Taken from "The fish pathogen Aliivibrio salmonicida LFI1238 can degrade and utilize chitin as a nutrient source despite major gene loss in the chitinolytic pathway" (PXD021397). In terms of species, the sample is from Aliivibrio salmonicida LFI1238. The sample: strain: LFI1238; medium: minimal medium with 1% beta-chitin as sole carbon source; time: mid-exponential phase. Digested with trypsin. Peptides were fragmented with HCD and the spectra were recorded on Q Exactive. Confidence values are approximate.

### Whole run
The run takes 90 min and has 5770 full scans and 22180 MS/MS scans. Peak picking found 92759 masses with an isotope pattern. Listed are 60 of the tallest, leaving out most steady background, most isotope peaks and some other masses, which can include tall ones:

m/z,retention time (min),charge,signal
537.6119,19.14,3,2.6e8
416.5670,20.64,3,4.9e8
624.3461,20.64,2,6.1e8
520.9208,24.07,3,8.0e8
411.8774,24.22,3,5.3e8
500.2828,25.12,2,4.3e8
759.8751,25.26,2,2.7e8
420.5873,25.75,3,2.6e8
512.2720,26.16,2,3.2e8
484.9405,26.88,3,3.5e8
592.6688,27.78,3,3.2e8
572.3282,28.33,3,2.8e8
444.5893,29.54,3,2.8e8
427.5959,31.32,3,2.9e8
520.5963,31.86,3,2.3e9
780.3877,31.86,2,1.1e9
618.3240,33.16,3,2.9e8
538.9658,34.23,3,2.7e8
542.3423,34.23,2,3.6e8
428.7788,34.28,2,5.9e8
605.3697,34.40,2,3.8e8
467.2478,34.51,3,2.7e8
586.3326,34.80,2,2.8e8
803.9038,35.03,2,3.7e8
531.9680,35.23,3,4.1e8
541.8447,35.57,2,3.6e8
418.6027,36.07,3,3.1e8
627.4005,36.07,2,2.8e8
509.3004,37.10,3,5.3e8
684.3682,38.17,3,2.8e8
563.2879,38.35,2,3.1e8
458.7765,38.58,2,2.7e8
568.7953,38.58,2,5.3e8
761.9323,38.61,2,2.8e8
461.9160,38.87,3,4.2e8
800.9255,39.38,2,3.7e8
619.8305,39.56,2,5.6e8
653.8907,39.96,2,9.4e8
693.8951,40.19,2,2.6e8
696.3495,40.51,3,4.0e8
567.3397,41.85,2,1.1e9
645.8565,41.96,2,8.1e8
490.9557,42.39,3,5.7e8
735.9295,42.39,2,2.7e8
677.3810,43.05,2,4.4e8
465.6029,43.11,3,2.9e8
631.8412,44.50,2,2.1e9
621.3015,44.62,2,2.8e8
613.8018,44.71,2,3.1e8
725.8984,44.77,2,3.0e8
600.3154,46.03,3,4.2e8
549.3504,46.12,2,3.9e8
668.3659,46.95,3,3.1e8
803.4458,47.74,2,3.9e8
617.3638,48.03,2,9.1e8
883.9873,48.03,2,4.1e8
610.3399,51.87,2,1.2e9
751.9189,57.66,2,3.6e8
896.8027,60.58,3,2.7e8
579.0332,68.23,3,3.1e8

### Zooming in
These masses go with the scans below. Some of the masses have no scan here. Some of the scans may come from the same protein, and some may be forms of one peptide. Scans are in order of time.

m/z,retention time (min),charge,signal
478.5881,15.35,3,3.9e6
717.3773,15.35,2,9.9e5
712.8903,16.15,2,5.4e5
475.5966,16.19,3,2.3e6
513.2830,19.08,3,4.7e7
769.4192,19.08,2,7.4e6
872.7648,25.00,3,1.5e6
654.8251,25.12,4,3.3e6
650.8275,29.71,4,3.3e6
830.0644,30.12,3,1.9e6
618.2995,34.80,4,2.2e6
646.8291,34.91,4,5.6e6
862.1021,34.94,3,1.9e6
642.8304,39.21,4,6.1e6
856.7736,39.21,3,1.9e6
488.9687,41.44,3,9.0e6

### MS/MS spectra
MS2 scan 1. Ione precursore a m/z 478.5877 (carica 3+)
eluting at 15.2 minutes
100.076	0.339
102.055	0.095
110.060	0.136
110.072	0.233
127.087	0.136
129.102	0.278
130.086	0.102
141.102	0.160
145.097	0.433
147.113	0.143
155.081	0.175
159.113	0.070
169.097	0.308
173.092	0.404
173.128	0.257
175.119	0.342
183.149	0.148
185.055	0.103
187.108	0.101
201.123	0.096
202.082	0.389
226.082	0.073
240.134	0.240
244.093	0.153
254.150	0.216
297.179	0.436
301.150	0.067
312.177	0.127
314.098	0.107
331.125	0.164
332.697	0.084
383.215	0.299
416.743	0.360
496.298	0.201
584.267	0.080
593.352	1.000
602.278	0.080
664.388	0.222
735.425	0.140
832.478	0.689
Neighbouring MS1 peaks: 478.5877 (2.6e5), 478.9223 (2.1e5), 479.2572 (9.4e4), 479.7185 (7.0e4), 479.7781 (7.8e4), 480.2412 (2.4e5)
Peaks accounted for:
175.119	y1 +R
312.177	y2 +H
383.215	y3 +A
496.298	y4 +L
593.352	y5 +P
297.179	y5++
664.388	y6 +A
332.697	y6++
735.425	y7 +A
832.478	y8 +P
416.743	y8++
173.092	b2 +AT
602.278	b6
155.081	b2-H2O
254.150	b3-H2O
584.267	b6-H2O
145.097	a2
141.102	internal PA-CO
159.113	internal VS-CO
169.097	internal PA
173.128	internal TV-CO
187.108	internal VS
201.123	internal TV
202.082	internal SN
226.082	internal NE-H2O
240.134	internal PAA
244.093	internal NE
301.150	internal VSN
331.125	internal SNE
102.055	immonium E
110.072	immonium H
Suggested sequence: ATVSNEPAAPLAHR
Chance of being right: 99%
From: Dihydrolipoyllysine-residue succinyltransferase component of 2-oxoglutarate dehydrogenase complex (sucB, B6EHV5)

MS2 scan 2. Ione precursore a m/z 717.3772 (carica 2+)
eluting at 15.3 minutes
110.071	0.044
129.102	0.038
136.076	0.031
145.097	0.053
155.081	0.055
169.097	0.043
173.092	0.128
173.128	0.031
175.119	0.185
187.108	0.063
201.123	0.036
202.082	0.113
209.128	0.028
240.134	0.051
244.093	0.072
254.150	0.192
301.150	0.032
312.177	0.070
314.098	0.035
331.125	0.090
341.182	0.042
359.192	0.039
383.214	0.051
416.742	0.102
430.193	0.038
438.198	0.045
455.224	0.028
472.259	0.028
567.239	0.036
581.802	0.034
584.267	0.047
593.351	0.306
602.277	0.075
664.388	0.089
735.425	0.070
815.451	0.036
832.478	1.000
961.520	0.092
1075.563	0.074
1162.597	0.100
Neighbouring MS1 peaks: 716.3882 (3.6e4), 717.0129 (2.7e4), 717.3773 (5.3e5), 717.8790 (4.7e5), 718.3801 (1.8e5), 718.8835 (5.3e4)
The same neutral mass as scan 1, in a different charge state and at about the same time. Recurring here: that scan's y1, y2, y3, y5, y6, y7, y8 and y8++.
Peaks accounted for:
175.119	y1 +R
312.177	y2 +H
383.214	y3 +A
593.351	y5 +PL
664.388	y6 +A
735.425	y7 +A
832.478	y8 +P
416.742	y8++
961.520	y9 +E
1075.563	y10 +N
1162.597	y11 +S
581.802	y11++
173.092	b2 +AT
359.192	b4 +VS
602.277	b6 +NE
815.451	y8-NH3
472.259	y9-H2O++
155.081	b2-H2O
254.150	b3-H2O
341.182	b4-H2O
455.224	b5-H2O
584.267	b6-H2O
145.097	a2
169.097	internal PA
173.128	internal TV-CO
187.108	internal VS
201.123	internal TV
202.082	internal SN
240.134	internal PAA
244.093	internal NE
301.150	internal VSN
331.125	internal SNE
430.193	internal VSNE
110.071	immonium H
Suggested sequence: ATVSNEPAAPLAHR
Chance of being right: 99%
From: Dihydrolipoyllysine-residue succinyltransferase component of 2-oxoglutarate dehydrogenase complex (sucB, B6EHV5)

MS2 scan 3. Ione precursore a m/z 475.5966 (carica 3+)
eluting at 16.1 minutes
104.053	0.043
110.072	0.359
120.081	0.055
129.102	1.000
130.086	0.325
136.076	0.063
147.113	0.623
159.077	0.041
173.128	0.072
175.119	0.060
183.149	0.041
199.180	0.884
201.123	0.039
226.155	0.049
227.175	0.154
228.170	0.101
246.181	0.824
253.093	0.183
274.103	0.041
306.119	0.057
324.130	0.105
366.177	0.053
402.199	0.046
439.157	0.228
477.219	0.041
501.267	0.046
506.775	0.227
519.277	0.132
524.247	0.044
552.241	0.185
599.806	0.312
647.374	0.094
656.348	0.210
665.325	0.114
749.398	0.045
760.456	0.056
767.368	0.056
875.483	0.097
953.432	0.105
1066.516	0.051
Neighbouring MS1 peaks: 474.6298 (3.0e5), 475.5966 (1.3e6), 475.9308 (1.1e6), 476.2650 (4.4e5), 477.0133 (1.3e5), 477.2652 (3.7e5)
Peaks accounted for:
147.113	y1 +K
246.181	y2 +V
519.277	y5 +ASD
647.374	y6 +K
760.456	y7 +I
875.483	y8 +D
506.775	y9++ +H
599.806	y11++ +GE
656.348	y12++ +L
227.175	b2 +LL
665.325	b6
129.102	y1-H2O
130.086	y1-NH3
228.170	y2-H2O
501.267	y5-H2O
199.180	a2
159.077	internal AS
253.093	internal HD
274.103	internal ASD
306.119	internal GEH-H2O
324.130	internal GEH
366.177	internal HDI
402.199	internal KASD
439.157	internal GEHD
110.072	immonium H
Suggested sequence: LLGEHDIKASDVK
Chance of being right: 99%
From: Dihydrolipoyllysine-residue succinyltransferase component of 2-oxoglutarate dehydrogenase complex (sucB, B6EHV5)

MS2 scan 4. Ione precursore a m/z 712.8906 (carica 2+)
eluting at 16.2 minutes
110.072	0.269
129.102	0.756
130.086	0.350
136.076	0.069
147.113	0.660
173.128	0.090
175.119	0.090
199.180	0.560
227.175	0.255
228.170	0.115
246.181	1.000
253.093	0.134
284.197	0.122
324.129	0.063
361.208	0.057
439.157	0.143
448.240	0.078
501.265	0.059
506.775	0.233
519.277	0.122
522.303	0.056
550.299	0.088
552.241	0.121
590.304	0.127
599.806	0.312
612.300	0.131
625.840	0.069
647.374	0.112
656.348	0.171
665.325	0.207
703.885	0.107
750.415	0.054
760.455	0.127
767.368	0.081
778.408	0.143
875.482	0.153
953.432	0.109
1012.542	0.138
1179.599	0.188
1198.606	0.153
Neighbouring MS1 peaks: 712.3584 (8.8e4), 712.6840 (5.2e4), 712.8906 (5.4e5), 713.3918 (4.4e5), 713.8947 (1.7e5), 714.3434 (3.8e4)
Same neutral mass as scan 3, at another charge and at about the same time. The peaks in common include that scan's y2, y5, y6, y7, y8, y9++, y11++ and y12++.
Peaks accounted for:
147.113	y1 +K
246.181	y2 +V
361.208	y3 +D
448.240	y4 +S
519.277	y5 +A
647.374	y6 +K
760.455	y7 +I
875.482	y8 +D
1012.542	y9 +H
506.775	y9++
1198.606	y11 +GE
599.806	y11++
656.348	y12++ +L
227.175	b2 +LL
284.197	b3 +G
550.299	b5 +EH
665.325	b6 +D
778.408	b7 +I
1179.599	b11
590.304	b11++
129.102	y1-H2O
130.086	y1-NH3
228.170	y2-H2O
501.265	y5-H2O
199.180	a2
522.303	a5
750.415	a7
703.885	p-H2O++
253.093	internal HD
324.129	internal GEH
439.157	internal GEHD
110.072	immonium H
Suggested sequence: LLGEHDIKASDVK
Chance of being right: 99%
From: Dihydrolipoyllysine-residue succinyltransferase component of 2-oxoglutarate dehydrogenase complex (sucB, B6EHV5)

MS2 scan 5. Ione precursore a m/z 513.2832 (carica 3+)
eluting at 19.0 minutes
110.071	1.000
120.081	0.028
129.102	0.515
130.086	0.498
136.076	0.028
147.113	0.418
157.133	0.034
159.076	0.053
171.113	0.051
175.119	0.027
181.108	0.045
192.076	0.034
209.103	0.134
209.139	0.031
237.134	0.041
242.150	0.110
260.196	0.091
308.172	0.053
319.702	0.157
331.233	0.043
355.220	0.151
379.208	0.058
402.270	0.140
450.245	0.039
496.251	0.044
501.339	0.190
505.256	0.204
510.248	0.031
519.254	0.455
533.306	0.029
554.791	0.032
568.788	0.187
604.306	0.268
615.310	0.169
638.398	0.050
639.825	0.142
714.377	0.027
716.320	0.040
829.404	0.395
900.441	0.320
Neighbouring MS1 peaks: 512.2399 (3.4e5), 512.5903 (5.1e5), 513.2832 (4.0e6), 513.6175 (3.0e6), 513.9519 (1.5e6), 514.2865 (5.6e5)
Peaks accounted for:
147.113	y1 +K
260.196	y2 +L
331.233	y3 +A
402.270	y4 +A
501.339	y5 +V
638.398	y6 +H
319.702	y6++
355.220	y7++ +A
615.310	b5
714.377	b6 +V
829.404	b7 +D
900.441	b8 +A
519.254	b9++ +H
568.788	b10++ +V
604.306	b11++ +A
639.825	b12++ +A
129.102	y1-H2O
130.086	y1-NH3
510.248	b9-H2O++
171.113	internal VA
181.108	internal AH-CO
209.103	internal AH
209.139	internal HV-CO
237.134	internal HV
242.150	internal VAA
308.172	internal AHV
379.208	internal AHVA
110.071	immonium H
Suggested sequence: ITREDVDAHVAALK
Chance of being right: 99%
From: Dihydrolipoyllysine-residue succinyltransferase component of 2-oxoglutarate dehydrogenase complex (sucB, B6EHV5)

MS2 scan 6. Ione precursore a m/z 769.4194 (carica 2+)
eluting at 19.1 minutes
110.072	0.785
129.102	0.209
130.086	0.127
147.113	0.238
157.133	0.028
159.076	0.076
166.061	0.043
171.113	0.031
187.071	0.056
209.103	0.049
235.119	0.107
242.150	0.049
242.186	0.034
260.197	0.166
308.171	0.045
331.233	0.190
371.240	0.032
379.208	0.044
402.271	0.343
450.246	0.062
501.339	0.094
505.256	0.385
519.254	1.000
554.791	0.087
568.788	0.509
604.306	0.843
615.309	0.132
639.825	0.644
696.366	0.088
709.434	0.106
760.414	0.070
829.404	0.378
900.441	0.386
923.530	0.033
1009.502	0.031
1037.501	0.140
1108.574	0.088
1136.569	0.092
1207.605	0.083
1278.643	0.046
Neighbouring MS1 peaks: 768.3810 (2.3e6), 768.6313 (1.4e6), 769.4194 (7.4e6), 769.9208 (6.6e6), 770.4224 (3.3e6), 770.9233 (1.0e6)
The same neutral mass as scan 5, at another charge and at about the same time. The peaks in common include scan 5's b10++, b11++, b12++, y1, y2, y3, y4 and y5.
Peaks accounted for:
147.113	y1 +K
260.197	y2 +L
331.233	y3 +A
402.271	y4 +A
501.339	y5 +V
709.434	y7 +AH
923.530	y9 +VD
371.240	b3 +ITR
615.309	b5 +ED
829.404	b7 +VD
900.441	b8 +A
1037.501	b9 +H
519.254	b9++
1136.569	b10 +V
568.788	b10++
1207.605	b11 +A
604.306	b11++
1278.643	b12 +A
639.825	b12++
696.366	b13++ +L
129.102	y1-H2O
130.086	y1-NH3
242.186	y2-H2O
1009.502	a9
1108.574	a10
760.414	p-H2O++
159.076	internal DA-CO
171.113	internal VA
187.071	internal DA
209.103	internal AH
242.150	internal VAA
308.171	internal AHV
379.208	internal AHVA
110.072	immonium H
Suggested sequence: ITREDVDAHVAALK
Chance of being right: 99%
From: Dihydrolipoyllysine-residue succinyltransferase component of 2-oxoglutarate dehydrogenase complex (sucB, B6EHV5)

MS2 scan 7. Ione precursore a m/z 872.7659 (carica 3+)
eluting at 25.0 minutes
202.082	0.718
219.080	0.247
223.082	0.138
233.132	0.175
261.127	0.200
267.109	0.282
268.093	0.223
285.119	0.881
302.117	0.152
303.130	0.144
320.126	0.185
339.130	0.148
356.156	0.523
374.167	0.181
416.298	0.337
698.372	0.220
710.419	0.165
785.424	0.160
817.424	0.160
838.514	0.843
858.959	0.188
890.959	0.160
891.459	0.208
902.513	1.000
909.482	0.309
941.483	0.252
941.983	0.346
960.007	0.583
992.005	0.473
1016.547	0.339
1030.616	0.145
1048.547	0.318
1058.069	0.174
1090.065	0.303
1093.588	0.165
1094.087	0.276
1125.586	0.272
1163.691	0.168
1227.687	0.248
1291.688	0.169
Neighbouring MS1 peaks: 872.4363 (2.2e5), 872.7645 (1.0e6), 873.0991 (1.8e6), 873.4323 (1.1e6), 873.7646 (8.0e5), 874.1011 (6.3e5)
Peaks accounted for:
416.298	y3 +LRK
1291.688	y10
817.424	y13++ +NEV
890.959	y14++ +F
941.483	y15++ +T
992.005	y16++ +T
1048.547	y17++ +L
202.082	b2 +NS
303.130	b3 +T
374.167	b4 +A
285.119	b3-H2O
356.156	b4-H2O
302.117	internal TAM[Oxidation]-H2O
320.126	internal TAM[Oxidation]
891.459	y14++ 13C
941.983	y15++ 13C
Suggested sequence: NSTAM[Oxidation]LTTFNEVNM[Dioxidation]KPIMELRK
Chance of being right: 20%
Runners-up: NSTAM[Oxidation]LTTFNEVNMKPIM[Dioxidation]ELRK, 15%; something unlisted, 65%
Same sequence; the site is what is uncertain.
From: Dihydrolipoyllysine-residue succinyltransferase component of 2-oxoglutarate dehydrogenase complex (sucB, B6EHV5), if the peptide is right

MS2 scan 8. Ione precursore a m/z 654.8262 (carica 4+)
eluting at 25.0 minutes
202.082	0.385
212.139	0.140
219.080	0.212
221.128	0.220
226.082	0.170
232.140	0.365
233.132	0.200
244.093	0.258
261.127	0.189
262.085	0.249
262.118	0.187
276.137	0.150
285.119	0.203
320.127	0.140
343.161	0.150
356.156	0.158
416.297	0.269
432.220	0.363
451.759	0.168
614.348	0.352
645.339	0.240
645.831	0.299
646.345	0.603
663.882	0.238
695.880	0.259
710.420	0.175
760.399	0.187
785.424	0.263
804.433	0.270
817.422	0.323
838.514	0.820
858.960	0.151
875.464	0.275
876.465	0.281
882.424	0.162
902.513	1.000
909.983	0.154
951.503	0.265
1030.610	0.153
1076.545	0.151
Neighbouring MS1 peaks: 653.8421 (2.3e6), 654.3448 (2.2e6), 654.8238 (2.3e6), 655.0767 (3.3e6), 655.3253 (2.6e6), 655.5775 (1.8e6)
Peaks accounted for:
416.297	y3 +LRK
646.345	y10++
695.880	y11++ +V
760.399	y12++ +E
817.422	y13++ +N
202.082	b2 +NS
285.119	b3-H2O
356.156	b4-H2O
320.127	internal TAM[Oxidation]
343.161	internal NEV
Suggested sequence: NSTAM[Oxidation]LTTFNEVNM[Dioxidation]KPIMELRK
Chance of being right: 25%
Runners-up: NSTAM[Oxidation]LTTFNEVNMKPIM[Dioxidation]ELRK, 15%; something unlisted, 60%
Same sequence; the site is what is uncertain.
From: Dihydrolipoyllysine-residue succinyltransferase component of 2-oxoglutarate dehydrogenase complex (sucB, B6EHV5), if the peptide is right

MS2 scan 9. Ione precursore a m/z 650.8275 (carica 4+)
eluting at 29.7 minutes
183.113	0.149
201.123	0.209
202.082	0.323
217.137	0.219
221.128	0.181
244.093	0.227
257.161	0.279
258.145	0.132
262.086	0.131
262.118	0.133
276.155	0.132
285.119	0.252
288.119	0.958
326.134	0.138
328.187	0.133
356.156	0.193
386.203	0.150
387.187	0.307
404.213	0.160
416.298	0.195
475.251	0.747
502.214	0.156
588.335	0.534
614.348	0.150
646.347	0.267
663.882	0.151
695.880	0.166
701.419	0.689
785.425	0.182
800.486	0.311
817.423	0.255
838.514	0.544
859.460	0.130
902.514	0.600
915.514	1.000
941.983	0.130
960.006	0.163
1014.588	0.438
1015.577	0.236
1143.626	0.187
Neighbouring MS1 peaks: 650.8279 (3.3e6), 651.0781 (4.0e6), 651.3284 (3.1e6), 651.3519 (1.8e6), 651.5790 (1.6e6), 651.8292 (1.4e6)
Peaks accounted for:
416.298	y3 +LRK
902.514	y7
646.347	y10++ +NM[Oxidation]K
695.880	y11++ +V
817.423	y13++ +NE
202.082	b2 +NS
838.514	y7-CH4SO
614.348	y10-CH4SO++
663.882	y11-CH4SO++
785.425	y13-CH4SO++
285.119	b3-H2O
356.156	b4-H2O
Suggested sequence: NSTAMLTTFNEVNM[Oxidation]KPIM[Oxidation]ELRK
Chance of being right: 90%
From: Dihydrolipoyllysine-residue succinyltransferase component of 2-oxoglutarate dehydrogenase complex (sucB, B6EHV5)

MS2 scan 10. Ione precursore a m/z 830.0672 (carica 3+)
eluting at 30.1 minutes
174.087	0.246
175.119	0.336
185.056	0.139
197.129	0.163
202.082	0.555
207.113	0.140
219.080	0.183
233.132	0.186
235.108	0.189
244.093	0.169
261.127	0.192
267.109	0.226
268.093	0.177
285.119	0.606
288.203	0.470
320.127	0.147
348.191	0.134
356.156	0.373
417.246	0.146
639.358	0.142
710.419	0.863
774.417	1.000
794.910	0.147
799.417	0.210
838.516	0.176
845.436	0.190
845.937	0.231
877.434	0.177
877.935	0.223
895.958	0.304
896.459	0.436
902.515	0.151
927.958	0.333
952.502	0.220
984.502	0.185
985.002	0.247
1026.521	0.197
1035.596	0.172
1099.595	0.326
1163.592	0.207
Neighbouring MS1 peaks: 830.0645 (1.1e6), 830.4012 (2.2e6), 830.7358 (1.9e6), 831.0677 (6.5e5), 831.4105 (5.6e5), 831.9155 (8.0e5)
Peaks accounted for:
175.119	y1 +R
288.203	y2 +L
417.246	y3 +E
1163.592	y9
877.434	y14++
927.958	y15++ +T
984.502	y16++ +L
202.082	b2 +NS
185.056	b2-NH3
285.119	b3-H2O
356.156	b4-H2O
174.087	a2
320.127	internal TAM[Oxidation]
877.935	y14++ 13C
985.002	y16++ 13C
Suggested sequence: NSTAM[Oxidation]LTTFNEVNM[Dioxidation]KPIMELR
Chance of being right: 25%
Runners-up: NSTAM[Oxidation]LTTFNEVNMKPIM[Dioxidation]ELR, 10%; something unlisted, 65%
Same sequence; the site is what is uncertain.
From: Dihydrolipoyllysine-residue succinyltransferase component of 2-oxoglutarate dehydrogenase complex (sucB, B6EHV5), if the peptide is right

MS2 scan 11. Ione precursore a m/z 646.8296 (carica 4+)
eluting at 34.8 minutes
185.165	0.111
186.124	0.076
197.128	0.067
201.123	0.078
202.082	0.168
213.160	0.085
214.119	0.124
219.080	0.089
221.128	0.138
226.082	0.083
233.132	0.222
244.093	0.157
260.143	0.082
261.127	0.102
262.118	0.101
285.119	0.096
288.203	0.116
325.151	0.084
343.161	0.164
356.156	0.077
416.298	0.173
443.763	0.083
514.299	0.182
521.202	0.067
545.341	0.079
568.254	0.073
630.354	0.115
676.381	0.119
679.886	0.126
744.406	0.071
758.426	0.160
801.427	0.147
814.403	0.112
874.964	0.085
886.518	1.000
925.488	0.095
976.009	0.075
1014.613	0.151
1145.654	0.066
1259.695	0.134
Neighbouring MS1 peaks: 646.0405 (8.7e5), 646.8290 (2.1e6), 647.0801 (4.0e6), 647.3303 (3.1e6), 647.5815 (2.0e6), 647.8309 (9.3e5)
Relative to scan 9, this peptide measures about 15.99 Da lighter. Recurring here: scan 9's b2 and y3. Moved by the same mass: that scan's y7 to 886.518.
Peaks accounted for:
416.298	y3 +LRK
545.341	y4 +E
676.381	y5 +M
886.518	y7 +PI
443.763	y7++
1014.613	y8 +K
1145.654	y9 +M
1259.695	y10 +N
630.354	y10++
679.886	y11++ +V
744.406	y12++ +E
801.427	y13++ +N
874.964	y14++ +F
925.488	y15++ +T
976.009	y16++ +T
202.082	b2 +NS
521.202	b5 +TAM[Oxidation]
285.119	b3-H2O
356.156	b4-H2O
186.124	internal VN-CO
214.119	internal VN
219.080	internal AM[Oxidation]
226.082	internal NE-H2O
233.132	internal M[Oxidation]L-CO
244.093	internal NE
260.143	internal MK
261.127	internal M[Oxidation]L
262.118	internal FN
325.151	internal NEV-H2O
343.161	internal NEV
Suggested sequence: NSTAM[Oxidation]LTTFNEVNMKPIMELRK
Chance of being right: 99%
From: Dihydrolipoyllysine-residue succinyltransferase component of 2-oxoglutarate dehydrogenase complex (sucB, B6EHV5)

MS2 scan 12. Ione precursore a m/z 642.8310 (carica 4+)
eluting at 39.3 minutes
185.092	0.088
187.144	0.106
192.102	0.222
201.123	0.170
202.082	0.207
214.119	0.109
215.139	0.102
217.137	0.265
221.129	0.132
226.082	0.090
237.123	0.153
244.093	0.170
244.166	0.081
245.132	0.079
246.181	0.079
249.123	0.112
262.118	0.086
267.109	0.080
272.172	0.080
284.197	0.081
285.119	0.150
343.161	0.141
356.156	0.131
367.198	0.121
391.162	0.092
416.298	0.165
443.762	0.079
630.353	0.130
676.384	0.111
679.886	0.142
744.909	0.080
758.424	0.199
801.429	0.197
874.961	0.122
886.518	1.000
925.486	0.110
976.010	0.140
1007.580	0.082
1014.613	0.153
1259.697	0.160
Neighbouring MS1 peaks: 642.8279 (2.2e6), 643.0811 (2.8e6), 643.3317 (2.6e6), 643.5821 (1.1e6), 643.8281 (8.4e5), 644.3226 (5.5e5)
Relative to scan 11, the neutral mass is about 15.99 Da lighter. Shared peaks include scan 11's y8, y10, y10++, y11++, y13++, y14++, y15++ and y16++.
Peaks accounted for:
416.298	y3 +LRK
676.384	y5 +ME
886.518	y7 +PI
443.762	y7++
1014.613	y8 +K
1259.697	y10 +NM
630.353	y10++
679.886	y11++ +V
801.429	y13++ +NE
874.961	y14++ +F
925.486	y15++ +T
976.010	y16++ +T
202.082	b2 +NS
285.119	b3-H2O
356.156	b4-H2O
187.144	internal LT-CO
214.119	internal VN
215.139	internal LT
217.137	internal ML-CO
221.129	internal TF-CO
226.082	internal NE-H2O
244.093	internal NE
245.132	internal ML
249.123	internal TF
262.118	internal FN
343.161	internal NEV
391.162	internal FNE
Suggested sequence: NSTAMLTTFNEVNMKPIMELRK
Chance of being right: 99%
From: Dihydrolipoyllysine-residue succinyltransferase component of 2-oxoglutarate dehydrogenase complex (sucB, B6EHV5)

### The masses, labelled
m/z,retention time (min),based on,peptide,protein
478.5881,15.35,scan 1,ATVSNEPAAPLAHR,sucB
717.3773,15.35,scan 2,ATVSNEPAAPLAHR,sucB
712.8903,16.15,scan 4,LLGEHDIKASDVK,sucB
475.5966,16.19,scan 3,LLGEHDIKASDVK,sucB
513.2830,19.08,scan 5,ITREDVDAHVAALK,sucB
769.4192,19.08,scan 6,ITREDVDAHVAALK,sucB
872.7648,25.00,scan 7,NSTAM[Oxidation]LTTFNEVNM[Dioxidation]KPIMELRK (only a guess),"sucB, if the peptide is right"
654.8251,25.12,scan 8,NSTAM[Oxidation]LTTFNEVNM[Dioxidation]KPIMELRK (only a guess),"sucB, if the peptide is right"
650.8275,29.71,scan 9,NSTAMLTTFNEVNM[Oxidation]KPIM[Oxidation]ELRK,sucB
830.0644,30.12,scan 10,NSTAM[Oxidation]LTTFNEVNM[Dioxidation]KPIMELR (only a guess),"sucB, if the peptide is right"
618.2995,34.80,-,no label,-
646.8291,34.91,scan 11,NSTAM[Oxidation]LTTFNEVNMKPIMELRK,sucB
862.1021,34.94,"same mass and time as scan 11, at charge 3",NSTAM[Oxidation]LTTFNEVNMKPIMELRK,sucB
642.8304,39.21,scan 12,NSTAMLTTFNEVNMKPIMELRK,sucB
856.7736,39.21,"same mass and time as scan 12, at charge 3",NSTAMLTTFNEVNMKPIMELRK,sucB
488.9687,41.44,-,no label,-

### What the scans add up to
- Scans 1, 2, 3, 4, 5, 6, 9, 11 and 12: 4 peptides of Dihydrolipoyllysine-residue succinyltransferase component of 2-oxoglutarate dehydrogenase complex (sucB, B6EHV5). These scans cover residues 120-132, 140-153, 159-172 and 195-216 of its 403 residues. Scans 7, 8 and 10 may belong here too.